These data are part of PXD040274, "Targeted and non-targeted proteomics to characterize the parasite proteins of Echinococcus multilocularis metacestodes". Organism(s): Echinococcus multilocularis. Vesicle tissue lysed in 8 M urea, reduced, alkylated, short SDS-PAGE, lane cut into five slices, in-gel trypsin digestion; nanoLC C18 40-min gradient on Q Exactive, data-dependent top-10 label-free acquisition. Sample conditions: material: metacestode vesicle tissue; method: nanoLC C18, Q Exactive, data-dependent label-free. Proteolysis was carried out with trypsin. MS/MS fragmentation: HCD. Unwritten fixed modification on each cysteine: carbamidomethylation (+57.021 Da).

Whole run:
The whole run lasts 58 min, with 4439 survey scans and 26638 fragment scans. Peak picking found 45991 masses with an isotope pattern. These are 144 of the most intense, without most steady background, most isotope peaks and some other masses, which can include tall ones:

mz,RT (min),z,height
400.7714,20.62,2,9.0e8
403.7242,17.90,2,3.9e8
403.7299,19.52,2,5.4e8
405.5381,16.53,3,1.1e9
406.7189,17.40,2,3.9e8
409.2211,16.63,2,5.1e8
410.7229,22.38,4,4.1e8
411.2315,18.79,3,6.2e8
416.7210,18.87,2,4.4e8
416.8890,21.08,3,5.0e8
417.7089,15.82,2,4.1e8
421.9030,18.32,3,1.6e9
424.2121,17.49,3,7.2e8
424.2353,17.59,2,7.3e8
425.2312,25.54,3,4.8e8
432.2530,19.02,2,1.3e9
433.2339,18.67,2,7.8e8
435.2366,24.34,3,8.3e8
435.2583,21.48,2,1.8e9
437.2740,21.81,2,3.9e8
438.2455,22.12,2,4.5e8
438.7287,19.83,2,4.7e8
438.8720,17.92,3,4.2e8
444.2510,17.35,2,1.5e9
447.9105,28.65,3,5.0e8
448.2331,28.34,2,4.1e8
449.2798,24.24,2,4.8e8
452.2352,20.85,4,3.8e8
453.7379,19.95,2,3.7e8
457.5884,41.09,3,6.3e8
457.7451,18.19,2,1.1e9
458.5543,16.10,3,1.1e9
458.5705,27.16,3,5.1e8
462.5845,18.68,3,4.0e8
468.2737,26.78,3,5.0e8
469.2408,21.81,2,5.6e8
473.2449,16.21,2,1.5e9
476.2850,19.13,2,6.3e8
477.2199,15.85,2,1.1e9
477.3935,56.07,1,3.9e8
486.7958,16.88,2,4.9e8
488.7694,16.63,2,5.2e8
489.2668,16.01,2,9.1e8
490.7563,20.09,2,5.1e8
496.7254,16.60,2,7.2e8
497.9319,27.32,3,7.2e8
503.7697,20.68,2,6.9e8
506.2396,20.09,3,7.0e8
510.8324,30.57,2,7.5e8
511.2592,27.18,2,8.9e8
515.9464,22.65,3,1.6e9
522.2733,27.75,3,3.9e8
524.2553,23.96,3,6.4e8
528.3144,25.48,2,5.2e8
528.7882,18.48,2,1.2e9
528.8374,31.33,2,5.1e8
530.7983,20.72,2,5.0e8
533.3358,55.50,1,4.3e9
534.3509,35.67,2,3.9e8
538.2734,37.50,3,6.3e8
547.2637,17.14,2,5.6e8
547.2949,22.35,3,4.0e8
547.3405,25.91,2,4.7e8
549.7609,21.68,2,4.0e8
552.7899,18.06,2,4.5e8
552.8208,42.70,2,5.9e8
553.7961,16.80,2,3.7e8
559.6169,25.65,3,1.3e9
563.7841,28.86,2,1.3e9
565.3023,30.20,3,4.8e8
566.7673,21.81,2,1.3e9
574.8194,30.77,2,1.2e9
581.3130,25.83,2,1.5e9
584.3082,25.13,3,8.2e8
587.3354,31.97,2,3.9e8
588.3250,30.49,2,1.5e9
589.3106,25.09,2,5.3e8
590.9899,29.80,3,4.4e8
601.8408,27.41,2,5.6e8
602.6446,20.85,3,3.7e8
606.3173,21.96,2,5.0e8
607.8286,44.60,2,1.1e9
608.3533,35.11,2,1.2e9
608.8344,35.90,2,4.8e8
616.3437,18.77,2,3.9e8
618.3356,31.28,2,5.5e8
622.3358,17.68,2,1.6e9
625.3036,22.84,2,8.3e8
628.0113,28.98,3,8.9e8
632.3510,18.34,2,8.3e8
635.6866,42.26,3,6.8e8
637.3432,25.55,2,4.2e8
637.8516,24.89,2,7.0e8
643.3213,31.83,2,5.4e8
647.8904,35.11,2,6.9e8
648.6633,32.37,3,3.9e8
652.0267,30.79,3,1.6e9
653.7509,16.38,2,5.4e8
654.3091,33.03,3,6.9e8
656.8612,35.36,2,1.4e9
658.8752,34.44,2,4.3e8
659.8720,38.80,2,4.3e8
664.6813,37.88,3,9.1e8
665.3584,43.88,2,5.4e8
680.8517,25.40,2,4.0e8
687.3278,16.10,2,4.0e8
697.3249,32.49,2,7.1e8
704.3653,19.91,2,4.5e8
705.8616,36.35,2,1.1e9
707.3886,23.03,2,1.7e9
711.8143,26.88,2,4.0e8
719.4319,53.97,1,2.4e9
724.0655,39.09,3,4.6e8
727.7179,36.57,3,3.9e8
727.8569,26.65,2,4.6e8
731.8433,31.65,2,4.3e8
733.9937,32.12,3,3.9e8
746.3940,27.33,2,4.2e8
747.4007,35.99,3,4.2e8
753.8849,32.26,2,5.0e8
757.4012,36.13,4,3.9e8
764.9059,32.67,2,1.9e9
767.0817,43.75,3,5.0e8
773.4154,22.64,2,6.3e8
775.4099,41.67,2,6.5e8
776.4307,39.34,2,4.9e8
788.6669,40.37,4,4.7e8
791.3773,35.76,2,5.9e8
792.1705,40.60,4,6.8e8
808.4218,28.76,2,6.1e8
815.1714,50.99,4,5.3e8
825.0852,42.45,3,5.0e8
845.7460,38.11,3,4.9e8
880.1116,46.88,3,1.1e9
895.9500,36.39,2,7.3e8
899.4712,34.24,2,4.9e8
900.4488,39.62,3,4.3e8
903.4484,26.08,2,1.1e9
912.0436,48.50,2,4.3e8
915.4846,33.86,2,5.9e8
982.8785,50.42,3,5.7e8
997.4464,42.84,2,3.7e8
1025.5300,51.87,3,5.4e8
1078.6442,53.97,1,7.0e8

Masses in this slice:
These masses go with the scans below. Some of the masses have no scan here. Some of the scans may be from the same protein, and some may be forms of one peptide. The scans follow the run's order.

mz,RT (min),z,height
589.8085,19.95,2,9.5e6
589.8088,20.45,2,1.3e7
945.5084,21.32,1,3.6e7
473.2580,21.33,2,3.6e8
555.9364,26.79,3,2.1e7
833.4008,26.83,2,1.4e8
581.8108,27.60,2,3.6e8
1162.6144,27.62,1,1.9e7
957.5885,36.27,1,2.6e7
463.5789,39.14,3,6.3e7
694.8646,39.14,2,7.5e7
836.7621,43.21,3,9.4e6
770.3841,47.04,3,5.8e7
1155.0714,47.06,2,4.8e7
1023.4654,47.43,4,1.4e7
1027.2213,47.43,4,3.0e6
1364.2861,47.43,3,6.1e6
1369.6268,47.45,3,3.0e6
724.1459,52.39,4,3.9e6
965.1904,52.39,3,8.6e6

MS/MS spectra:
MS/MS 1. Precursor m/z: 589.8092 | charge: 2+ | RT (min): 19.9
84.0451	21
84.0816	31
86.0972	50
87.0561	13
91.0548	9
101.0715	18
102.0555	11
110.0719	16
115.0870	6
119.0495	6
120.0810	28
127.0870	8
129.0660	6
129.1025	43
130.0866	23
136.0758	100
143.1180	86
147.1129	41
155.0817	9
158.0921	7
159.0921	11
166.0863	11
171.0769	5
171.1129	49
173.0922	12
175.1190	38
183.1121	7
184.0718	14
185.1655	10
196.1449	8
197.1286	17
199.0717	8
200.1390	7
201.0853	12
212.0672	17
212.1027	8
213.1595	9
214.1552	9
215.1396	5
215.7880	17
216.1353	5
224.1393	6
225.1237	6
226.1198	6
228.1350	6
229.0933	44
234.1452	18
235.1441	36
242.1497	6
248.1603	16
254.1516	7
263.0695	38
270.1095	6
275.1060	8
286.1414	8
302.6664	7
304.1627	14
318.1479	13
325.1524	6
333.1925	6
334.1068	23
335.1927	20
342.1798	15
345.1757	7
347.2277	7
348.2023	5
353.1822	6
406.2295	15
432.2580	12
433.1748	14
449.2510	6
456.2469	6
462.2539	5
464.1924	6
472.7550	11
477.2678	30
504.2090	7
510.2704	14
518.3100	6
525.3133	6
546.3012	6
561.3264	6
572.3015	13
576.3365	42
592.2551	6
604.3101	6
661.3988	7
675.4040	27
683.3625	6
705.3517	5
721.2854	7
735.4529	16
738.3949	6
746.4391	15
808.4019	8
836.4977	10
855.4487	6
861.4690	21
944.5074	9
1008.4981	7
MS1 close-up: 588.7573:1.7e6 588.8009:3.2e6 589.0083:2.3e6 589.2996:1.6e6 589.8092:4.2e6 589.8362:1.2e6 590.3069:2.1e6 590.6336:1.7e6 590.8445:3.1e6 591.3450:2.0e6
Top candidate: AVM(+15.99)DAVVAATSK (prob. 0.99)
Protein: Phosphoglycerate kinase (EmuJ_001043100, A0A068YDR2)
Marked peaks: imm K-17 at 84.0816, y1-18 at 129.1025, y1-17 at 130.0866, a2 at 143.1180, y1 at 147.1129, b2 at 171.1129, y2-18 at 216.1353, y2 at 234.1452, int(VAA) at 242.1497, b3-64 at 254.1516, int(DAV) at 286.1414, b3 at 318.1479, int(M(+15.99)DA) at 334.1068, y3 at 335.1927, y4 at 406.2295, b4 at 433.1748, y5 at 477.2678, b5 at 504.2090, y6 at 576.3365, y7 at 675.4040, y8 at 746.4391, y9 at 861.4690, y10-64 at 944.5074, y10 at 1008.4981

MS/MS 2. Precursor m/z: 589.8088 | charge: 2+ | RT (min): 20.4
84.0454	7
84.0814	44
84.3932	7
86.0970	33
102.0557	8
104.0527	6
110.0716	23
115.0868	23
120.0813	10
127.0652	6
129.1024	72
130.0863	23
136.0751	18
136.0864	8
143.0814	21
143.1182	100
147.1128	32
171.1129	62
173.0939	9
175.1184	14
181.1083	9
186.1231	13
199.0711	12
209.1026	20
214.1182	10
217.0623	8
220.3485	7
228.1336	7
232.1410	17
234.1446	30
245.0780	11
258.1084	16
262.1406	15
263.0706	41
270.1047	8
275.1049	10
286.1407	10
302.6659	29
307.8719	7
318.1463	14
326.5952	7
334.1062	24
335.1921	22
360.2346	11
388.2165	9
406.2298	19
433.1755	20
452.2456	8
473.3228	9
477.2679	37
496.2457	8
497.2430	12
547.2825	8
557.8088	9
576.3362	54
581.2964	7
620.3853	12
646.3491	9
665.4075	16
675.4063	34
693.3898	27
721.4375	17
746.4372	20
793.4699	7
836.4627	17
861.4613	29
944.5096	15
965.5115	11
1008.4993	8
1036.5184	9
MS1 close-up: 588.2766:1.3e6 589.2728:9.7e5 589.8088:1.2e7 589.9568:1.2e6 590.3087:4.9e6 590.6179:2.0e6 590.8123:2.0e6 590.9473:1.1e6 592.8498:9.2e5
The same precursor as scan 1 and at about the same time. The peaks in common include scan 1's y3, y4, y5, y6, y7, y8, y9 and y10.
Top candidate: AVM(+15.99)DAVVAATSK (prob. 0.99)
Protein: Phosphoglycerate kinase (EmuJ_001043100, A0A068YDR2)
Marked peaks: imm K-17 at 84.0814, imm M at 104.0527, int(AA-28) at 115.0868, y1-18 at 129.1024, y1-17 at 130.0863, int(AA) at 143.0814, a2 at 143.1182, y1 at 147.1128, b2 at 171.1129, int(AT) at 173.0939, y2 at 234.1446, int(M(+15.99)D) at 263.0706, int(DAV) at 286.1407, b3 at 318.1463, int(M(+15.99)DA) at 334.1062, y3 at 335.1921, y4-18 at 388.2165, y4 at 406.2298, b4 at 433.1755, y5 at 477.2679, y10-17(2+) at 496.2457, prec-64(2+) at 557.8088, y6 at 576.3362, prec-17(2+) at 581.2964, y7 at 675.4063, y8 at 746.4372, y9 at 861.4613, y10-64 at 944.5096, y10 at 1008.4993

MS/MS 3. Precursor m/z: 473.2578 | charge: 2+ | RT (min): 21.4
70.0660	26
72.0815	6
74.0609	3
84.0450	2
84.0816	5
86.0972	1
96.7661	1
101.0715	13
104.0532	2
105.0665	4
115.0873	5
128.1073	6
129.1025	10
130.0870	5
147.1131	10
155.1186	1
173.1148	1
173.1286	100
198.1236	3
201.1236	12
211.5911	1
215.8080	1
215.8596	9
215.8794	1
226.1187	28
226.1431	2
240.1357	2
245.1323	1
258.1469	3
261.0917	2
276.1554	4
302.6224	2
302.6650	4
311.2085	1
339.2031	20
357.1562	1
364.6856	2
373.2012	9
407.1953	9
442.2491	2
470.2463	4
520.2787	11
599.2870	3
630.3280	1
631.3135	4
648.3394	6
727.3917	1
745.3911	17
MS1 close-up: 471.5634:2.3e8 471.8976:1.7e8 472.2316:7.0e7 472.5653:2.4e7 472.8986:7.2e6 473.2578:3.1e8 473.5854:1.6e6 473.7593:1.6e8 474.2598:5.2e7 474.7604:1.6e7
Top candidate: TVPQIMEK (prob. 0.99)
Protein: Phosphoglycerate kinase (EmuJ_001043100, A0A068YDR2)
Marked peaks: imm P at 70.0660, imm V at 72.0815, a1 at 74.0609, imm E-18 at 84.0450, imm K-17 at 84.0816, imm L/I at 86.0972, imm Q at 101.0715, imm M at 104.0532, y1-18 at 129.1025, y1-17 at 130.0870, y1 at 147.1131, a2 at 173.1286, int(PQ-28) at 198.1236, b2 at 201.1236, int(PQ) at 226.1187, int(IM) at 245.1323, y2-18 at 258.1469, int(ME) at 261.0917, y2 at 276.1554, int(PQI) at 339.2031, y6-17(2+) at 364.6856, y6(2+) at 373.2012, y3 at 407.1953, int(PQIM) at 470.2463, y4 at 520.2787, int(PQIME) at 599.2870, y5-18 at 630.3280, y5-17 at 631.3135, y5 at 648.3394, y6 at 745.3911

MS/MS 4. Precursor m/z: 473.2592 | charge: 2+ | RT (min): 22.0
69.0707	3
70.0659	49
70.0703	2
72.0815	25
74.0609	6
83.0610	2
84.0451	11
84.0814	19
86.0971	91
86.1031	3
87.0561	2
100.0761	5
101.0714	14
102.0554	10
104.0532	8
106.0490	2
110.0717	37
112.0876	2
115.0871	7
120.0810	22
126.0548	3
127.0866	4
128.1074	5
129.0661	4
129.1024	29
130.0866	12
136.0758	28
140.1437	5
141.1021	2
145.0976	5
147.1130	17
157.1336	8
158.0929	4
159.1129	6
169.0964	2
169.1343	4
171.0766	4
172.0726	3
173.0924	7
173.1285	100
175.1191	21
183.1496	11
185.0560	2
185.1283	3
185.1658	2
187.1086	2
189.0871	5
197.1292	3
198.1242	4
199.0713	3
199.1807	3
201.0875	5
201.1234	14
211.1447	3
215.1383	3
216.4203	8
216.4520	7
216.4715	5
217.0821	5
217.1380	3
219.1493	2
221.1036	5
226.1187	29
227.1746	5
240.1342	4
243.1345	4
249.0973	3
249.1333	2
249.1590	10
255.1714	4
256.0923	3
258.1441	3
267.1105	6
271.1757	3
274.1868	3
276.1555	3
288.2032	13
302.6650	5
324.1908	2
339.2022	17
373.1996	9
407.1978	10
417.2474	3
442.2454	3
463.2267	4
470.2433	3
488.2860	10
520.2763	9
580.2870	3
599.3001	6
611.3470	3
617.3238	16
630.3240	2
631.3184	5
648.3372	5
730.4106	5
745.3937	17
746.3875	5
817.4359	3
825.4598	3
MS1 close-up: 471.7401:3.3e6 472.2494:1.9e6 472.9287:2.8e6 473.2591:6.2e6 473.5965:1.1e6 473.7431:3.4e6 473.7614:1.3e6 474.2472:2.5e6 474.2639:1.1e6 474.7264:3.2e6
Same precursor as scan 3. The peaks in common include that scan's b2, y1, y2, y3, y4, y5, y6 and y6(2+).
Top candidate: TVPQIMEK (prob. 0.99)
Protein: Phosphoglycerate kinase (EmuJ_001043100, A0A068YDR2)
Marked peaks: imm P at 70.0659, imm V at 72.0815, a1 at 74.0609, imm E-18 at 84.0451, imm K-17 at 84.0814, imm L/I at 86.0971, imm Q at 101.0714, imm E at 102.0554, imm M at 104.0532, y1-18 at 129.1024, y1-17 at 130.0866, y1 at 147.1130, int(VP-28) at 169.1343, a2 at 173.1285, int(VP) at 197.1292, int(PQ-28) at 198.1242, b2 at 201.1234, int(PQ) at 226.1187, y2-18 at 258.1441, y2 at 276.1555, int(PQI) at 339.2022, y6(2+) at 373.1996, y3 at 407.1978, int(PQIM) at 470.2433, y4 at 520.2763, y5-18 at 630.3240, y5-17 at 631.3184, y5 at 648.3372, y6 at 745.3937

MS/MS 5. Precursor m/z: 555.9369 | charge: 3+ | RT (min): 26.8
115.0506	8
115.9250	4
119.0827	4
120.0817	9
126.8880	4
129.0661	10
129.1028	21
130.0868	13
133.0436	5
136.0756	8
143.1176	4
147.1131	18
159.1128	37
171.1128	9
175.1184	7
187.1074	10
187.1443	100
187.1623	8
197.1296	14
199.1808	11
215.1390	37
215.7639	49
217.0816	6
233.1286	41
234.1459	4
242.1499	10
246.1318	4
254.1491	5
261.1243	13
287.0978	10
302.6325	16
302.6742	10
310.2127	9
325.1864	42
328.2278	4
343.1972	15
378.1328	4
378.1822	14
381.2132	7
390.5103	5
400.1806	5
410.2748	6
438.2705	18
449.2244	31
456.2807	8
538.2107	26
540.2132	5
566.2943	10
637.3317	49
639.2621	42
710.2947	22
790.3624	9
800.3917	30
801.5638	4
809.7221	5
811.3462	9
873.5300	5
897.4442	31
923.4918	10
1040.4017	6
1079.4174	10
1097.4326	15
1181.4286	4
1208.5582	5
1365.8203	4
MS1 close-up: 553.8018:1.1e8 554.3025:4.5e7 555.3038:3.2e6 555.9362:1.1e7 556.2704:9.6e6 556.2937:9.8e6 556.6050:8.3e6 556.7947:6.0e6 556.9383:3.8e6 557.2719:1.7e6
Top candidate: GAITIIGGGDTATCCAK (prob. 0.99)
Protein: Phosphoglycerate kinase (EmuJ_001043100, A0A068YDR2)
Marked peaks: b2 at 129.0661, y1-18 at 129.1028, y1-17 at 130.0868, imm C(cam) at 133.0436, y1 at 147.1131, b3 at 242.1499, int(GGGD) at 287.0978, b4-18 at 325.1864, b4 at 343.1972, y3 at 378.1822, b5-18 at 438.2705, b5 at 456.2807, y4 at 538.2107, y11-18(2+) at 540.2132, y5 at 639.2621, y6 at 710.2947, y7 at 811.3462, y10 at 1040.4017, y11-18 at 1079.4174, y11 at 1097.4326
Likely interfering peptide: TLPYAGQFSK (2+), giving b2 at 215.1390, y2 at 234.1459, y3 at 381.2132, y5 at 566.2943, y6 at 637.3317, y7 at 800.3917, y8 at 897.4442

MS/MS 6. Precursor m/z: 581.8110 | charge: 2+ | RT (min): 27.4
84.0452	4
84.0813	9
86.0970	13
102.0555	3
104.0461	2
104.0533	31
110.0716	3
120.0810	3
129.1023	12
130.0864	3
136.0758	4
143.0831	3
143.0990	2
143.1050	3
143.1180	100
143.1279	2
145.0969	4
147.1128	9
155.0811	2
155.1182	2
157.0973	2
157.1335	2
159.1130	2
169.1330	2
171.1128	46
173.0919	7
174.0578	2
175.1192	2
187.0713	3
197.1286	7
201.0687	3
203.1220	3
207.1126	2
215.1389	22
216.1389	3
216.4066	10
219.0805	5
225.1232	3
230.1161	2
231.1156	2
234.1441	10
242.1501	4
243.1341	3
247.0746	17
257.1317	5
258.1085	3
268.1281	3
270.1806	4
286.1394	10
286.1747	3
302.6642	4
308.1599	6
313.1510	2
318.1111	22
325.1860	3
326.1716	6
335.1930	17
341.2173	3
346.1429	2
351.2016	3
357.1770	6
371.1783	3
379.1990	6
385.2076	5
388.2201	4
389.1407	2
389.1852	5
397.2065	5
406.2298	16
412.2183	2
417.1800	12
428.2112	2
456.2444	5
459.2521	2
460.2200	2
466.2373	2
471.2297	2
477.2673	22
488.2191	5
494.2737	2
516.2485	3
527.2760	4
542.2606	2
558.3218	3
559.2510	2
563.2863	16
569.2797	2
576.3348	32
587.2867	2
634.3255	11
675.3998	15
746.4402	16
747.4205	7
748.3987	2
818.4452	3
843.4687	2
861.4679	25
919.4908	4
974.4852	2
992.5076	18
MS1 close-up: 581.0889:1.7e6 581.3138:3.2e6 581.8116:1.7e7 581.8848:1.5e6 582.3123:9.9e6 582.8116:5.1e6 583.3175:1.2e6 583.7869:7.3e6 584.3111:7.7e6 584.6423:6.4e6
Against scan 2, the neutral mass is about 16.00 Da lighter. Shared peaks include that scan's y2, y3, y4, y5, y6, y7, y8 and y9. Moved by the same mass: that scan's b4 to 417.1800, y10 to 992.5076.
Top candidate: AVMDAVVAATSK (prob. 0.99)
Protein: Phosphoglycerate kinase (EmuJ_001043100, A0A068YDR2)
Marked peaks: imm K-17 at 84.0813, imm M at 104.0533, y1-18 at 129.1023, y1-17 at 130.0864, int(AA) at 143.0831, a2 at 143.1180, int(AT-28) at 145.0969, y1 at 147.1128, int(AT-18) at 155.0811, b2 at 171.1128, int(AT) at 173.0919, int(DA) at 187.0713, int(VM-28) at 203.1220, int(MD-28) at 219.0805, int(VM) at 231.1156, y2 at 234.1441, int(VAA) at 242.1501, int(MD) at 247.0746, int(AVV) at 270.1806, int(DAV) at 286.1394, int(MDA) at 318.1111, y3 at 335.1930, int(AVVA) at 341.2173, int(VMD) at 346.1429, int(DAVV) at 385.2076, y4-18 at 388.2201, a4 at 389.1852, y4 at 406.2298, b4 at 417.1800, y5-18 at 459.2521, a5 at 460.2200, y5 at 477.2673, b5 at 488.2191, y6-18 at 558.3218, b6-18 at 569.2797, y6 at 576.3348, b6 at 587.2867, y7 at 675.3998, y8 at 746.4402, y9 at 861.4679, y10 at 992.5076

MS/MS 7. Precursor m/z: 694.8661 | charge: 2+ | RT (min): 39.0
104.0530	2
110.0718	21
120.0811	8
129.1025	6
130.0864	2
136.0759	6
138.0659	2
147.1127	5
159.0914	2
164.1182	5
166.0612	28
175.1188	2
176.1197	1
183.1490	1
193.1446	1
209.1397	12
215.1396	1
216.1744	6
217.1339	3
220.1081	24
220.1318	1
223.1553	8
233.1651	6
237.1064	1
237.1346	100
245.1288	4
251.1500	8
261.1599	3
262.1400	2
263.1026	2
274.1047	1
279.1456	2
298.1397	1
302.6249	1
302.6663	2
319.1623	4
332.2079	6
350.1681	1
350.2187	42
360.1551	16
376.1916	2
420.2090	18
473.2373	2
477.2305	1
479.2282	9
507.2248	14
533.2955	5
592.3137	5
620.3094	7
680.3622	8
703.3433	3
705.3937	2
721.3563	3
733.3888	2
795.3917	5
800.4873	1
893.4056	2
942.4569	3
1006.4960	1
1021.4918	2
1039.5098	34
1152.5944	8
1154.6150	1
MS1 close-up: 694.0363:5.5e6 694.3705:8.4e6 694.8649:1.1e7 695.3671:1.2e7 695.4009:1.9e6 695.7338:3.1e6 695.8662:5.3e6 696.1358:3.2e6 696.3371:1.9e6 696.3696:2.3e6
Top candidate: VHLPFDFITGDK (prob. 0.99)
Protein: Phosphoglycerate kinase (EmuJ_001043100, A0A068YDR2)
Marked peaks: imm H at 110.0718, imm F at 120.0811, y1-18 at 129.1025, y1-17 at 130.0864, y1 at 147.1127, a2 at 209.1397, int(IT) at 215.1396, int(PF-28) at 217.1339, int(HL-28) at 223.1553, int(FI-28) at 233.1651, b2 at 237.1346, int(PF) at 245.1288, int(HL) at 251.1500, int(FI) at 261.1599, y2 at 262.1400, int(FD) at 263.1026, int(TGD) at 274.1047, y3 at 319.1623, b3-18 at 332.2079, b3 at 350.2187, int(PFD) at 360.1551, y4 at 420.2090, int(LPFD) at 473.2373, int(PFDF) at 507.2248, y5 at 533.2955, int(PFDFI) at 620.3094, y6 at 680.3622, int(PFDFIT) at 721.3563, y7 at 795.3917, y8 at 942.4569, y9-18 at 1021.4918, y9 at 1039.5098, y10 at 1152.5944

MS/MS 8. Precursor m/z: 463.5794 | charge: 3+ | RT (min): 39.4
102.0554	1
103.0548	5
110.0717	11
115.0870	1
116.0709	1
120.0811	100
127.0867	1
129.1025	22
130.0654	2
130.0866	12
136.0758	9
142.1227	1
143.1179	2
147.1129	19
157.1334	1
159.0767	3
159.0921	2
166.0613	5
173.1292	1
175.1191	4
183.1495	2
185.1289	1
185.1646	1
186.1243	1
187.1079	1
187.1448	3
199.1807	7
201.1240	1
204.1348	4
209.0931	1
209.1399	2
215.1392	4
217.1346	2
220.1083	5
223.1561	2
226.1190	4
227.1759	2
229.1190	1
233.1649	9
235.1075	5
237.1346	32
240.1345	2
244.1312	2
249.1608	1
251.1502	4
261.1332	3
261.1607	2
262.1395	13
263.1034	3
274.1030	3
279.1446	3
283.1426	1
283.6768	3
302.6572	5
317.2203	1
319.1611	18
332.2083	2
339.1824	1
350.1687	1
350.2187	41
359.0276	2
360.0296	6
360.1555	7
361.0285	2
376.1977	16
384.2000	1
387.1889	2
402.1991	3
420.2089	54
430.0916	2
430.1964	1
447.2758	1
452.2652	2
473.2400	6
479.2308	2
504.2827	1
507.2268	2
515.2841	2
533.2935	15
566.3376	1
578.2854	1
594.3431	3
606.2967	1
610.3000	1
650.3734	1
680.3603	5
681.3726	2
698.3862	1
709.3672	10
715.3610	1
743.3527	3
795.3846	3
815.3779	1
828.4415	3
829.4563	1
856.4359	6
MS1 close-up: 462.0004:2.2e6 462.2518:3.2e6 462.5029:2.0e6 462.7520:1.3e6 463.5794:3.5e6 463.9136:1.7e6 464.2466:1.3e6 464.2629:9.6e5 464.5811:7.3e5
Same neutral mass as scan 7, in a different charge state and at about the same time. Recurring here: scan 7's b3, y1, y2, y3, y4, y5, y6 and y7.
Top candidate: VHLPFDFITGDK (prob. 0.99)
Protein: Phosphoglycerate kinase (EmuJ_001043100, A0A068YDR2)
Marked peaks: imm H at 110.0717, imm F at 120.0811, y1-18 at 129.1025, y1-17 at 130.0866, y1 at 147.1129, int(TG) at 159.0767, int(IT-28) at 187.1448, a2 at 209.1399, int(IT) at 215.1392, int(HL-28) at 223.1561, int(FI-28) at 233.1649, int(FD-28) at 235.1075, b2 at 237.1346, y2-18 at 244.1312, int(HL) at 251.1502, int(FI) at 261.1607, y2 at 262.1395, int(FD) at 263.1034, int(TGD) at 274.1030, y3 at 319.1611, b3-18 at 332.2083, b3 at 350.2187, int(PFD) at 360.1555, int(ITGD) at 387.1889, y4-18 at 402.1991, y4 at 420.2089, b4 at 447.2758, int(LPFD) at 473.2400, int(PFDF) at 507.2268, y5-18 at 515.2841, y5 at 533.2935, b5 at 594.3431, y6 at 680.3603, a6 at 681.3726, b6 at 709.3672, y7 at 795.3846, a7 at 828.4415, b7 at 856.4359

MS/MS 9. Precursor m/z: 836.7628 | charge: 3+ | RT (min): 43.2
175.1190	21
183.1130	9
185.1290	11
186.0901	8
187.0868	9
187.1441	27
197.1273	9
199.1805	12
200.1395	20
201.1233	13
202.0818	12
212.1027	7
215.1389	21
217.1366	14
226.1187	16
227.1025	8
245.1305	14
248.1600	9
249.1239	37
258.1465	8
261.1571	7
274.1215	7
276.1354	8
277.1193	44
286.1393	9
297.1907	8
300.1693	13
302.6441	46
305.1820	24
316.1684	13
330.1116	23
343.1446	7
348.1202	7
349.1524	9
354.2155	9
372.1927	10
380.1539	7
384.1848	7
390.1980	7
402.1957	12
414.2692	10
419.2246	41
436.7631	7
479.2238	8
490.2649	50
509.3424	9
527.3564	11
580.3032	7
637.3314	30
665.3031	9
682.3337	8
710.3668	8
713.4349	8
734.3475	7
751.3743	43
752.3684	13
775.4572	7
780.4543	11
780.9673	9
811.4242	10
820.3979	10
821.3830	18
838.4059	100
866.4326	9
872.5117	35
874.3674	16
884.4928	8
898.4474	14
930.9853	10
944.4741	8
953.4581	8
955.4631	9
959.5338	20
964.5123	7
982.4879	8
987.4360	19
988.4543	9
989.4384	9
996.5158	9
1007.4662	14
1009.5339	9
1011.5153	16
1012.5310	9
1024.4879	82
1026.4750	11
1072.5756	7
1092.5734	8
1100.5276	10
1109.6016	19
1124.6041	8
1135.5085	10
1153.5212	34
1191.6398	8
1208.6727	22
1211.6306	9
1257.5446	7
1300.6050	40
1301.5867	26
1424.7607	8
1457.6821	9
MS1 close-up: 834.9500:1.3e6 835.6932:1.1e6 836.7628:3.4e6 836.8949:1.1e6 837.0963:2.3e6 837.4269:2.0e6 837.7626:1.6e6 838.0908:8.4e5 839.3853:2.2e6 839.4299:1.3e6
Top candidate: AKTIIWNGPAGVFEWSNFANGTK (prob. 0.99)
Protein: Phosphoglycerate kinase (EmuJ_001043100, A0A068YDR2)
Marked peaks: b2-17 at 183.1130, int(TI-28) at 187.1441, int(TI-18) at 197.1273, b2 at 200.1395, int(SN) at 202.0818, int(TI) at 215.1389, int(GPA) at 226.1187, y2 at 248.1600, int(FE-28) at 249.1239, int(FE) at 277.1193, int(IW) at 300.1693, y3 at 305.1820, int(SNF) at 349.1524, y4-17 at 402.1957, b4 at 414.2692, y4 at 419.2246, y5 at 490.2649, b5-18 at 509.3424, b5 at 527.3564, y6 at 637.3314, b6 at 713.4349, y7-17 at 734.3475, y7 at 751.3743, y8-18 at 820.3979, y8-17 at 821.3830, y8 at 838.4059, b8 at 884.4928, b9-17 at 964.5123, y9-17 at 1007.4662, y9 at 1024.4879, b11-17 at 1092.5734, b11 at 1109.6016, y10-18 at 1135.5085, y10 at 1153.5212, b12-17 at 1191.6398, b12 at 1208.6727, y11 at 1300.6050

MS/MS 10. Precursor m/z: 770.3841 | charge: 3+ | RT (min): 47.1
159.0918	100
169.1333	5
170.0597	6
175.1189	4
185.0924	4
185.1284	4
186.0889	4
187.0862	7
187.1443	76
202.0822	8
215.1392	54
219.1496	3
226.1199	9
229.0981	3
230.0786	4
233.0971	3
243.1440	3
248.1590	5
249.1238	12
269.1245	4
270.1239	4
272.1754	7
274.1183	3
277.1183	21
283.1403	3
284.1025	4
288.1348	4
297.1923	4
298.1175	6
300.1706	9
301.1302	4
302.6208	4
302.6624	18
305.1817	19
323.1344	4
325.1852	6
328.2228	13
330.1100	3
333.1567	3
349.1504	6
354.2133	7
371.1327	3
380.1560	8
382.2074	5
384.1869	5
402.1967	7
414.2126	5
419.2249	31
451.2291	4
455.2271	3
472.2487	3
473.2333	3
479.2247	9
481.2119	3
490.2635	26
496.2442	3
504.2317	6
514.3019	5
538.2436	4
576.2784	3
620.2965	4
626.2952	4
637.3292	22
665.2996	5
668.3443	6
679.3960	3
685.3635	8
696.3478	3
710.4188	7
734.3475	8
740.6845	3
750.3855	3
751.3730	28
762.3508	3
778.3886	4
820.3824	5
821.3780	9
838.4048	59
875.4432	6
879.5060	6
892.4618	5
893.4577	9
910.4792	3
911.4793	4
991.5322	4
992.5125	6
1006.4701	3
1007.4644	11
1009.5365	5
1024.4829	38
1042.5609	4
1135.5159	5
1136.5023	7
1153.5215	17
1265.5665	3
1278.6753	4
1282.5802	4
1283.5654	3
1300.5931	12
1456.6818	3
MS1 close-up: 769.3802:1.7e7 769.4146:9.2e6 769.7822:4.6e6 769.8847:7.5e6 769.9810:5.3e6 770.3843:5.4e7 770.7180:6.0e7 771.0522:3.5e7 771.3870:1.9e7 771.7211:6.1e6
Relative to scan 9, the neutral mass is about 199.14 Da lighter. The peaks in common include scan 9's y4, y5, y6, y7, y8, y9, y10 and y11. Shifted by that mass: scan 9's b4 to 215.1392 (b2 here), b5 to 328.2228 (b3 here), b6 to 514.3019 (b4 here), b8 to 685.3635 (b6 here), b11 to 910.4792 (b9 here).
Top candidate: TIIWNGPAGVFEWSNFANGTK (prob. 0.99)
Protein: Phosphoglycerate kinase (EmuJ_001043100, A0A068YDR2)
Marked peaks: imm W at 159.0918, int(AN) at 186.0889, a2 at 187.1443, int(SN) at 202.0822, b2 at 215.1392, int(GPA) at 226.1199, y2 at 248.1590, int(FE-28) at 249.1238, int(NGP) at 269.1245, int(IW-28) at 272.1754, int(WS) at 274.1183, int(FE) at 277.1183, int(GPAG) at 283.1403, int(IW) at 300.1706, int(WN) at 301.1302, y3 at 305.1817, int(PAGV) at 325.1852, b3 at 328.2228, int(NFA) at 333.1567, int(SNF) at 349.1504, y4-17 at 402.1967, int(IWN) at 414.2126, y4 at 419.2249, y5-18 at 472.2487, y5-17 at 473.2333, y5 at 490.2635, y9-17(2+) at 504.2317, b4 at 514.3019, y6 at 637.3292, b6-17 at 668.3443, b6 at 685.3635, y7-17 at 734.3475, y7 at 751.3730, y8-17 at 821.3780, y8 at 838.4048, b9-18 at 892.4618, b9-17 at 893.4577, b9 at 910.4792, b9 M+1 at 911.4793, b10-18 at 991.5322, b10-17 at 992.5125, y9-18 at 1006.4701, y9-17 at 1007.4644, b10 at 1009.5365, y9 at 1024.4829, y10-18 at 1135.5159, y10-17 at 1136.5023, y10 at 1153.5215, y11-18 at 1282.5802, y11-17 at 1283.5654, y11 at 1300.5931, y13 at 1456.6818

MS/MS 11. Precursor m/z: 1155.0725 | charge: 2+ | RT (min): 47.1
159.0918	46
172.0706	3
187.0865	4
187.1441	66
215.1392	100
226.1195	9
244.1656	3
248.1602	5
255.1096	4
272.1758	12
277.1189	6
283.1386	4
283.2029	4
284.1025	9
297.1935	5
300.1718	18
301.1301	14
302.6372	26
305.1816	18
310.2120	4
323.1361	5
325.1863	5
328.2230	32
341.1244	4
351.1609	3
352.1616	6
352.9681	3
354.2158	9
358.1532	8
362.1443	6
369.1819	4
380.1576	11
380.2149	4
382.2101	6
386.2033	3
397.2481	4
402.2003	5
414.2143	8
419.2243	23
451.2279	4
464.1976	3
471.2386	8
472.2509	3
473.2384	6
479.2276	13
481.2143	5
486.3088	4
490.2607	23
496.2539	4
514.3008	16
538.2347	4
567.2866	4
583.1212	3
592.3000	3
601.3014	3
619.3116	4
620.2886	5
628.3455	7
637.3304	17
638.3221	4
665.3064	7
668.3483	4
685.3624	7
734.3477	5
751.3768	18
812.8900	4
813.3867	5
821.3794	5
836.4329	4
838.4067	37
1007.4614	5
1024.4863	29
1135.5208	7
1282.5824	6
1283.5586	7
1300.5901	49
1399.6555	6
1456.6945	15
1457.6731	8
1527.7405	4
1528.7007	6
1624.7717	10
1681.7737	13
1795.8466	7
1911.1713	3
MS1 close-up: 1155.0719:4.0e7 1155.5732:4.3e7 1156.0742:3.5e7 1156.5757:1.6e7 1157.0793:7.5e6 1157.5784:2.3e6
The same neutral mass as scan 10, at another charge and at about the same time. Recurring here: scan 10's y4, y5, y6, y7, y8, y9, y11 and y13.
Top candidate: TIIWNGPAGVFEWSNFANGTK (prob. 0.99)
Protein: Phosphoglycerate kinase (EmuJ_001043100, A0A068YDR2)
Marked peaks: imm W at 159.0918, int(NG) at 172.0706, a2 at 187.1441, b2 at 215.1392, int(GPA) at 226.1195, y2 at 248.1602, int(IW-28) at 272.1758, int(FE) at 277.1189, int(GPAG) at 283.1386, int(IW) at 300.1718, int(WN) at 301.1301, y3 at 305.1816, b3-18 at 310.2120, int(PAGV) at 325.1863, b3 at 328.2230, int(WNG) at 358.1532, y4-17 at 402.2003, int(IWN) at 414.2143, y4 at 419.2243, y5-18 at 472.2509, y5-17 at 473.2384, a4 at 486.3088, y5 at 490.2607, b4 at 514.3008, int(PAGVFE) at 601.3014, y6-18 at 619.3116, b5 at 628.3455, y6 at 637.3304, b6-17 at 668.3483, b6 at 685.3624, y7-17 at 734.3477, y7 at 751.3768, y15(2+) at 812.8900, y15(2+) M+1 at 813.3867, y8-17 at 821.3794, b8-17 at 836.4329, y8 at 838.4067, y9-17 at 1007.4614, y9 at 1024.4863, y10-18 at 1135.5208, y11-18 at 1282.5824, y11-17 at 1283.5586, y11 at 1300.5901, y12 at 1399.6555, y13 at 1456.6945, y14 at 1527.7405, y15 at 1624.7717, y16 at 1681.7737, y17 at 1795.8466

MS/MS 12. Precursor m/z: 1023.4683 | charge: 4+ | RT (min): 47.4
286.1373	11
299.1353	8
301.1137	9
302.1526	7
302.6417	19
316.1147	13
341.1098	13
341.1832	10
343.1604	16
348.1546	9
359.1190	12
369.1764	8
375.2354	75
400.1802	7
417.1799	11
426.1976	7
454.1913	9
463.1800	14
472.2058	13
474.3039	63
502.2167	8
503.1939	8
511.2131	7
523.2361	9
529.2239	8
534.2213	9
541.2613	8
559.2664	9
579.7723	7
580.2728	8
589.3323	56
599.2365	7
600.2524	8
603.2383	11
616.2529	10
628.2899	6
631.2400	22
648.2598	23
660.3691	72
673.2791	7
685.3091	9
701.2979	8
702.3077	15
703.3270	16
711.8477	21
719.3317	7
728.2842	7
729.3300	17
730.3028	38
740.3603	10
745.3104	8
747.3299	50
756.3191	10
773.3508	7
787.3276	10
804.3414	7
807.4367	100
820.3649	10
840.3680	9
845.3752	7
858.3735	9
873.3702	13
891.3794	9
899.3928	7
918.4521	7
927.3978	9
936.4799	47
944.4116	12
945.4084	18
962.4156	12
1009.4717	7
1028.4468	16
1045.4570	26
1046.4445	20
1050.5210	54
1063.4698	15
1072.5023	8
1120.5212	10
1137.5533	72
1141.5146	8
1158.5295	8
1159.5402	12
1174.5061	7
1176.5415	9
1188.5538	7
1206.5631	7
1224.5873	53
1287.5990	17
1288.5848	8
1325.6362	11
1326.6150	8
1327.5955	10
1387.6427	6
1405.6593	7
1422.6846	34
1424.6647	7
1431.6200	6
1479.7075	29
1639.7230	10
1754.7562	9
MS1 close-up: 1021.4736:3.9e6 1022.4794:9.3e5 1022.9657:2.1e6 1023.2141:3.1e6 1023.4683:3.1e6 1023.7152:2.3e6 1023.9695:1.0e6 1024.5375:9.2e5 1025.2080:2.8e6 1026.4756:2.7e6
Top candidate: FAEDANVGSATIESGIEDNLMGLDCGPTSSNEFADVISR as its M+2 isotope (prob. 0.95)
Protein: Phosphoglycerate kinase (EmuJ_001043100, A0A068YDR2)
Marked peaks: int(GLD) at 286.1373, int(DAN) at 301.1137, int(LMG) at 302.1526, int(AED) at 316.1147, int(EDN-18) at 341.1098, int(DNL) at 343.1604, b3 at 348.1546, int(EDN) at 359.1190, y3 at 375.2354, int(DANV) at 400.1802, int(MGLD) at 417.1799, b4 at 463.1800, int(IEDN) at 472.2058, y4 at 474.3039, b5 at 534.2213, y5 at 589.3323, int(PTSSNE) at 616.2529, b6-17 at 631.2400, b6 at 648.2598, y6 at 660.3691, y13-17(2+) at 703.3270, y13(2+) at 711.8477, a7 at 719.3317, b7-18 at 729.3300, b7-17 at 730.3028, y14(2+) at 740.3603, b7 at 747.3299, b8-17 at 787.3276, b8 at 804.3414, y7 at 807.4367, y15(2+) at 820.3649, b9-18 at 873.3702, b9 at 891.3794, y8-18 at 918.4521, y8 at 936.4799, b10-18 at 944.4116, b10-17 at 945.4084, b10 at 962.4156, y19(2+) at 1028.4468, b11-18 at 1045.4570, b11-17 at 1046.4445, y9 at 1050.5210, b11 at 1063.4698, y10-17 at 1120.5212, y10 at 1137.5533, b12-18 at 1158.5295, b12-17 at 1159.5402, b12 at 1176.5415, y11-18 at 1206.5631, y11 at 1224.5873, b13-18 at 1287.5990, b13-17 at 1288.5848, y12 at 1325.6362, y13-17 at 1405.6593, y13 at 1422.6846, b15-18 at 1431.6200, y14 at 1479.7075, y15 at 1639.7230, y16 at 1754.7562

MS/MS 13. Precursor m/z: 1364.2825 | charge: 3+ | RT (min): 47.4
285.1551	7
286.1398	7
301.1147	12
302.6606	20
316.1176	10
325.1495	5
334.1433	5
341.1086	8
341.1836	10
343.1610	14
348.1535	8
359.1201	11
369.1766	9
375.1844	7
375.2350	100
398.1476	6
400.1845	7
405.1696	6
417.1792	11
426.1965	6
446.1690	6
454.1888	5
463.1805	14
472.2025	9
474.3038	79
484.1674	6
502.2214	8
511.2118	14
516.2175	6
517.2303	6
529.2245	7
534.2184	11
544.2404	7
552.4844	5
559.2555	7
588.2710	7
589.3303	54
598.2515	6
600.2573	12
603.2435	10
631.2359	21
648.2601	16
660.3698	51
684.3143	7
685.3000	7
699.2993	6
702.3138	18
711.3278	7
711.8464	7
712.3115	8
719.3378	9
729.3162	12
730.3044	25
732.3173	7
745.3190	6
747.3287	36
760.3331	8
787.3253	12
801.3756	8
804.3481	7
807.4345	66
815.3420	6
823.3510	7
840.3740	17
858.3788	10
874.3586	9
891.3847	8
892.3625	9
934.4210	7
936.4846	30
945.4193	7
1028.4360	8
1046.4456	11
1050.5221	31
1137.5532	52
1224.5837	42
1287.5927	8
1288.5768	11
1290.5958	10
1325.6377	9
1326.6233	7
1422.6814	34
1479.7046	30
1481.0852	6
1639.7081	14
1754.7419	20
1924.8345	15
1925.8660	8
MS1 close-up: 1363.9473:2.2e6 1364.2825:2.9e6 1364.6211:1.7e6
Top candidate: FAEDANVGSATIESGIEDNLMGLDCGPTSSNEFADVISR as its M+2 isotope (prob. 0.70); else FAEDANVGSATIESGIEDN(+0.98)LMGLDCGPTSSNEFADVISR as its M+1 isotope (prob. 0.25)
The extra dalton could be deamidation or an isotope peak.
Protein: Phosphoglycerate kinase (EmuJ_001043100, A0A068YDR2)
Marked peaks (top candidate): int(ANV) at 285.1551, int(GLD) at 286.1398, int(DAN) at 301.1147, int(EDN-18) at 341.1086, int(DNL) at 343.1610, b3 at 348.1535, int(EDN) at 359.1201, y3 at 375.2350, int(DANV) at 400.1845, int(MGLD) at 417.1792, int(GLDC) at 446.1690, b4 at 463.1805, int(IEDN) at 472.2025, y4 at 474.3038, b5 at 534.2184, y5 at 589.3303, b6-17 at 631.2359, b6 at 648.2601, y6 at 660.3698, y13(2+) at 711.8464, a7 at 719.3378, b7-18 at 729.3162, b7-17 at 730.3044, b7 at 747.3287, b8-17 at 787.3253, b8 at 804.3481, y7 at 807.4345, b9-17 at 874.3586, b9 at 891.3847, y17(2+) at 934.4210, y8 at 936.4846, b11-17 at 1046.4456, y9 at 1050.5221, y10 at 1137.5532, y11 at 1224.5837, b13-18 at 1287.5927, b13-17 at 1288.5768, y12 at 1325.6377, y13 at 1422.6814, y14 at 1479.7046, y16 at 1754.7419

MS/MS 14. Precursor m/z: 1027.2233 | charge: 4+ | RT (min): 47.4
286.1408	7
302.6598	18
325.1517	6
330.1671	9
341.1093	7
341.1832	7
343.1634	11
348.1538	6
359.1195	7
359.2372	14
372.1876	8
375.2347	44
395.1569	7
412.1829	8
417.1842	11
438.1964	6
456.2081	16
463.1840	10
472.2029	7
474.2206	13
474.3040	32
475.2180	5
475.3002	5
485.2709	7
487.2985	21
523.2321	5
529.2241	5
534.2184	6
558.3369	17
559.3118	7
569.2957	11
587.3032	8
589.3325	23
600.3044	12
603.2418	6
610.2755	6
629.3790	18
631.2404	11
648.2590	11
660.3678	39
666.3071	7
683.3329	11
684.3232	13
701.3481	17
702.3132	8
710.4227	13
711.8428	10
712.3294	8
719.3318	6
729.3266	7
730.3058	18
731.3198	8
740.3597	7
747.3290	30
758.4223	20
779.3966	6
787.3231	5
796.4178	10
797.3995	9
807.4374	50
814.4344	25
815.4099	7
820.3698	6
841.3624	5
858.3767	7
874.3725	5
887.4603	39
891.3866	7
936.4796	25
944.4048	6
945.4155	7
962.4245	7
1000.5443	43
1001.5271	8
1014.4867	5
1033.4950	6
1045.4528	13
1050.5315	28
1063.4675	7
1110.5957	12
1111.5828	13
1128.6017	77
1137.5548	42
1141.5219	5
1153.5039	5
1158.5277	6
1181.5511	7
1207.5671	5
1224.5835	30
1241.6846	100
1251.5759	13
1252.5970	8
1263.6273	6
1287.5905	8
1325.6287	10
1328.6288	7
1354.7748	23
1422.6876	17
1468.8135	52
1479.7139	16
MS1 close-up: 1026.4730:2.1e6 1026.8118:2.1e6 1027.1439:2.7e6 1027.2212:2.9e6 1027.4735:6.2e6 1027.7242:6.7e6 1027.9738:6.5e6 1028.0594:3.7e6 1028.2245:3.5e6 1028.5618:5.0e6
Top candidate: FAEDANVGSATIESGIEDNLM(+15.99)GLDCGPTSSNEFADVISR as its M+1 isotope (prob. 0.80); else FAEDANVGSATIESGIEDN(+0.98)LM(+15.99)GLDCGPTSSNEFADVISR (prob. 0.10)
The extra dalton could be deamidation or an isotope peak.
Protein: Phosphoglycerate kinase (EmuJ_001043100, A0A068YDR2)
Marked peaks (top candidate): int(GLD) at 286.1408, int(IES) at 330.1671, int(EDN-18) at 341.1093, int(DNL) at 343.1634, b3 at 348.1538, int(EDN) at 359.1195, y3 at 375.2347, b4 at 463.1840, int(IEDN) at 472.2029, y4 at 474.3040, b5 at 534.2184, y5 at 589.3325, b6-17 at 631.2404, b6 at 648.2590, y6 at 660.3678, y13(2+) at 711.8428, a7 at 719.3318, b7-18 at 729.3266, b7-17 at 730.3058, y14(2+) at 740.3597, b7 at 747.3290, b8-17 at 787.3231, y7 at 807.4374, y15(2+) at 820.3698, b9-17 at 874.3725, b9 at 891.3866, y8 at 936.4796, b10-18 at 944.4048, b10-18 M+1 at 945.4155, b10 at 962.4245, y9-17 at 1033.4950, b11-18 at 1045.4528, y9 at 1050.5315, b11 at 1063.4675, y10 at 1137.5548, y21-17(2+) at 1141.5219, b12-18 at 1158.5277, y11-17 at 1207.5671, y11 at 1224.5835, b13-18 at 1287.5905, y12 at 1325.6287, y13 at 1422.6876, y14 at 1479.7139

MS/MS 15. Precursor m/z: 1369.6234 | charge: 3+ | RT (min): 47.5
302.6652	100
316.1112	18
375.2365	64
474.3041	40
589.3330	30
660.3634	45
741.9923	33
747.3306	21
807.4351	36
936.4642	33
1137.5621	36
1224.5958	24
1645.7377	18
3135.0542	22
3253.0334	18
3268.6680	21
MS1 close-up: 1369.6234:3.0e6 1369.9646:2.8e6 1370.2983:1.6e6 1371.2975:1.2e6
Top candidate: FAEDANVGSATIESGIEDNLM(+15.99)GLDCGPTSSNEFADVISR as its M+2 isotope (prob. 0.55)
Protein: Phosphoglycerate kinase (EmuJ_001043100, A0A068YDR2), if the peptide is right
Marked peaks: y3 at 375.2365, y4 at 474.3041, y5 at 589.3330, y6 at 660.3634, b7 at 747.3306, y7 at 807.4351, y8 at 936.4642, y10 at 1137.5621, y11 at 1224.5958

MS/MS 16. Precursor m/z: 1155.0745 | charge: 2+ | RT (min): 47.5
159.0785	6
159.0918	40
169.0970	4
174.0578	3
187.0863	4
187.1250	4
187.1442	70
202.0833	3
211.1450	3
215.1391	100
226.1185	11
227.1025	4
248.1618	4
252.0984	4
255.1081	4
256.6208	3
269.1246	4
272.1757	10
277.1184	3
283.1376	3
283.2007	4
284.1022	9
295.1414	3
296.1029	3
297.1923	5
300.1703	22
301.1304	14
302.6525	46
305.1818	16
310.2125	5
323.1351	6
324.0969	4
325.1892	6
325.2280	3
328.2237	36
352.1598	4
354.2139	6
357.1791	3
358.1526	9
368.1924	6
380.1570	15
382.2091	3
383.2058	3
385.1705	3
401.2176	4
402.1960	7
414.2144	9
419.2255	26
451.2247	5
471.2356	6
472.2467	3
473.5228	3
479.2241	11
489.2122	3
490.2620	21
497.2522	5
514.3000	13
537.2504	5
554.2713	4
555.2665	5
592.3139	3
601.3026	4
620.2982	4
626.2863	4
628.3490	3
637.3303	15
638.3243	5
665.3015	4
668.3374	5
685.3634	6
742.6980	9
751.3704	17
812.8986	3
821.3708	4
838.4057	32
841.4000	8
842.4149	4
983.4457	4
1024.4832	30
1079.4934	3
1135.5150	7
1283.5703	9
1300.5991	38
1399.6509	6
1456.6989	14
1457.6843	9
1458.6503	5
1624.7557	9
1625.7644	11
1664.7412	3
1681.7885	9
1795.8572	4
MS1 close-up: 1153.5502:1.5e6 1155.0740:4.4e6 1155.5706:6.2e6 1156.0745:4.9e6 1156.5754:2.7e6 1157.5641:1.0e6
The same neutral mass as scan 10, at another charge and at about the same time. Shared peaks include scan 10's y4, y5, y6, y7, y8, y9, y11 and y13.
Top candidate: TIIWNGPAGVFEWSNFANGTK (prob. 0.99)
Protein: Phosphoglycerate kinase (EmuJ_001043100, A0A068YDR2)
Marked peaks: imm W at 159.0918, int(PA) at 169.0970, a2 at 187.1442, int(SN) at 202.0833, b2 at 215.1391, int(GPA) at 226.1185, y2 at 248.1618, int(NGP) at 269.1246, int(IW-28) at 272.1757, int(FE) at 277.1184, int(GPAG) at 283.1376, int(IW) at 300.1703, int(WN) at 301.1304, y3 at 305.1818, b3-18 at 310.2125, int(PAGV) at 325.1892, b3 at 328.2237, int(WNG) at 358.1526, y4-18 at 401.2176, y4-17 at 402.1960, int(IWN) at 414.2144, y4 at 419.2255, int(IWNG) at 471.2356, y5-18 at 472.2467, y5 at 490.2620, b4 at 514.3000, int(PAGVFE) at 601.3026, y6-17 at 620.2982, b5 at 628.3490, y6 at 637.3303, b6-17 at 668.3374, b6 at 685.3634, y7 at 751.3704, y15(2+) at 812.8986, y8-17 at 821.3708, y8 at 838.4057, y16(2+) at 841.4000, y9 at 1024.4832, y10-18 at 1135.5150, y11-17 at 1283.5703, y11 at 1300.5991, y12 at 1399.6509, y13 at 1456.6989, y15 at 1624.7557, y15 M+1 at 1625.7644, y16-17 at 1664.7412, y16 at 1681.7885, y17 at 1795.8572

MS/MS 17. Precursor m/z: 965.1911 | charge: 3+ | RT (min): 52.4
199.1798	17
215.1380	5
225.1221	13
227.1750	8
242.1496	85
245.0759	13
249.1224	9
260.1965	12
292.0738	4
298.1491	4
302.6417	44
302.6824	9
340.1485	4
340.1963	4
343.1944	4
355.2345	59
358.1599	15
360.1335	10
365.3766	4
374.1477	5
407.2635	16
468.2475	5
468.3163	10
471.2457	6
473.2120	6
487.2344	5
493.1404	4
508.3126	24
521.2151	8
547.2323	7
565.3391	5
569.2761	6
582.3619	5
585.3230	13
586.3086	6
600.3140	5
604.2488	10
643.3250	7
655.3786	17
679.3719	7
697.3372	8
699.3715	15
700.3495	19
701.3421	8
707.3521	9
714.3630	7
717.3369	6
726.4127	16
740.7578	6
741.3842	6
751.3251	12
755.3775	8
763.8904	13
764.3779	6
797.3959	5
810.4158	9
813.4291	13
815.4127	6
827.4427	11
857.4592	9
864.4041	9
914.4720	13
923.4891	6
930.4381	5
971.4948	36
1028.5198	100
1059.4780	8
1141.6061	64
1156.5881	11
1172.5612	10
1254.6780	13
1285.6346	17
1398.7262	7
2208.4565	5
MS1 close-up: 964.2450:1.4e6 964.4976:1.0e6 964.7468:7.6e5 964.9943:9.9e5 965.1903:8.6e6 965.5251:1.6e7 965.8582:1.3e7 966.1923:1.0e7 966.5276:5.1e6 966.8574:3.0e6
Top candidate: IQLINNMLDKVDELIIGGGMAFTFLK (prob. 0.99)
Protein: Phosphoglycerate kinase (EmuJ_001043100, A0A068YDR2)
Marked peaks: int(LI-28) at 199.1798, b2-17 at 225.1221, int(LI) at 227.1750, b2 at 242.1496, int(DE) at 245.0759, int(FT) at 249.1224, y2 at 260.1965, int(DEL-18) at 340.1485, int(DKV) at 343.1944, b3 at 355.2345, int(DEL) at 358.1599, int(NNM) at 360.1335, y3 at 407.2635, b4 at 468.3163, int(DELI) at 471.2457, y4 at 508.3126, b5-17 at 565.3391, b5 at 582.3619, y5 at 655.3786, b6-17 at 679.3719, b12(2+) at 699.3715, y6 at 726.4127, b13-17(2+) at 755.3775, b13(2+) at 763.8904, b7-17 at 810.4158, b7 at 827.4427, y7 at 857.4592, y8 at 914.4720, b8-17 at 923.4891, y9 at 971.4948, y10 at 1028.5198, y11 at 1141.6061, y21(2+) at 1156.5881, y12 at 1254.6780

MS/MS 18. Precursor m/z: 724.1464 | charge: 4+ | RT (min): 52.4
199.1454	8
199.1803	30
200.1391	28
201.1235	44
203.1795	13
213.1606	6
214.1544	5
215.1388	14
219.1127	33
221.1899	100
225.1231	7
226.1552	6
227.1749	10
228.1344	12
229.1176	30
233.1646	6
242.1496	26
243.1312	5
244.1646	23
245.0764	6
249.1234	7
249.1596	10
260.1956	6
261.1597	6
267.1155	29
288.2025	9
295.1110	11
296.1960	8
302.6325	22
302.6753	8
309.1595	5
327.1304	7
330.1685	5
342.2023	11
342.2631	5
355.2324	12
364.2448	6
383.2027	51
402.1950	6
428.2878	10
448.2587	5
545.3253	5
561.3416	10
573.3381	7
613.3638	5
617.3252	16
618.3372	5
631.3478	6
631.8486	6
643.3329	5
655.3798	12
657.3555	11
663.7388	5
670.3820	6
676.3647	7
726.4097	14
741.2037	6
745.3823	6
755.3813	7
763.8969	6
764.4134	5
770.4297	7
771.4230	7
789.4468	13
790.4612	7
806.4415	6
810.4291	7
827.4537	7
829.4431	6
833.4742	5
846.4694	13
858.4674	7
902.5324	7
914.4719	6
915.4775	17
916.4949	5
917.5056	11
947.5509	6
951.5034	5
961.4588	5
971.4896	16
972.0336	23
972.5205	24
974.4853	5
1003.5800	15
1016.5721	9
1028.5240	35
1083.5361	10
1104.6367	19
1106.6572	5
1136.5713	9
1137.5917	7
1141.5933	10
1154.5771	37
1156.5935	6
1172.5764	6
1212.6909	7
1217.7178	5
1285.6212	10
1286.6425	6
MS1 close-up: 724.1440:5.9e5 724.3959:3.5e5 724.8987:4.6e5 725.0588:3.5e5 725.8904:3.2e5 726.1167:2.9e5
The same neutral mass as scan 17, at another charge and at about the same time. Shared peaks include that scan's y2, y5, y6, y8, y9, y10, y11 and y21(2+).
Top candidate: IQLINNMLDKVDELIIGGGMAFTFLK (prob. 0.99)
Protein: Phosphoglycerate kinase (EmuJ_001043100, A0A068YDR2)
Marked peaks: a2 at 214.1544, b2-17 at 225.1231, b2 at 242.1496, y2 at 260.1956, b3 at 355.2324, y5 at 655.3798, y6 at 726.4097, b13-17(2+) at 755.3813, b13(2+) at 763.8969, y15(2+) at 806.4415, b7-17 at 810.4291, b7 at 827.4537, y8 at 914.4719, y9 at 971.4896, y10 at 1028.5240, y11 at 1141.5933, y21(2+) at 1156.5935

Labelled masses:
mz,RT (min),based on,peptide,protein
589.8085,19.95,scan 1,AVM(+15.99)DAVVAATSK,Phosphoglycerate kinase (A0A068YDR2)
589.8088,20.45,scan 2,AVM(+15.99)DAVVAATSK,Phosphoglycerate kinase (A0A068YDR2)
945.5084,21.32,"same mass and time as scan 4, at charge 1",TVPQIMEK,Phosphoglycerate kinase (A0A068YDR2)
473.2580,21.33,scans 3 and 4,TVPQIMEK,Phosphoglycerate kinase (A0A068YDR2)
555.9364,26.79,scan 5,GAITIIGGGDTATCCAK,Phosphoglycerate kinase (A0A068YDR2)
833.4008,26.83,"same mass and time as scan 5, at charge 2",GAITIIGGGDTATCCAK,Phosphoglycerate kinase (A0A068YDR2)
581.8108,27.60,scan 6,AVMDAVVAATSK,Phosphoglycerate kinase (A0A068YDR2)
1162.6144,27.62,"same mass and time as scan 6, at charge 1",AVMDAVVAATSK,Phosphoglycerate kinase (A0A068YDR2)
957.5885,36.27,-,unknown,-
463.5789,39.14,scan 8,VHLPFDFITGDK,Phosphoglycerate kinase (A0A068YDR2)
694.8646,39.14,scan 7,VHLPFDFITGDK,Phosphoglycerate kinase (A0A068YDR2)
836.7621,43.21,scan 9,AKTIIWNGPAGVFEWSNFANGTK,Phosphoglycerate kinase (A0A068YDR2)
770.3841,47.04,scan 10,TIIWNGPAGVFEWSNFANGTK,Phosphoglycerate kinase (A0A068YDR2)
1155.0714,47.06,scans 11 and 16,TIIWNGPAGVFEWSNFANGTK,Phosphoglycerate kinase (A0A068YDR2)
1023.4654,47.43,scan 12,FAEDANVGSATIESGIEDNLMGLDCGPTSSNEFADVISR as its M+2 isotope,Phosphoglycerate kinase (A0A068YDR2)
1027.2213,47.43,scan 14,FAEDANVGSATIESGIEDNLM(+15.99)GLDCGPTSSNEFADVISR as its M+1 isotope (uncertain),Phosphoglycerate kinase (A0A068YDR2)
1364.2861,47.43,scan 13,FAEDANVGSATIESGIEDNLMGLDCGPTSSNEFADVISR as its M+2 isotope (uncertain),Phosphoglycerate kinase (A0A068YDR2)
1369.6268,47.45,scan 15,FAEDANVGSATIESGIEDNLM(+15.99)GLDCGPTSSNEFADVISR as its M+2 isotope (uncertain),"Phosphoglycerate kinase (A0A068YDR2), if the peptide is right"
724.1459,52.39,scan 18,IQLINNMLDKVDELIIGGGMAFTFLK,Phosphoglycerate kinase (A0A068YDR2)
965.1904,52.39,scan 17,IQLINNMLDKVDELIIGGGMAFTFLK,Phosphoglycerate kinase (A0A068YDR2)

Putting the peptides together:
- Scans 1, 2, 3, 4, 5, 6, 7, 8, 9, 10, 11, 12, 13, 14, 16, 17 and 18: 8 peptides of Phosphoglycerate kinase (EmuJ_001043100, A0A068YDR2). These scans cover residues 219-244, 263-270 and 278-380 of its 433 residues. Scan 15 may belong here too.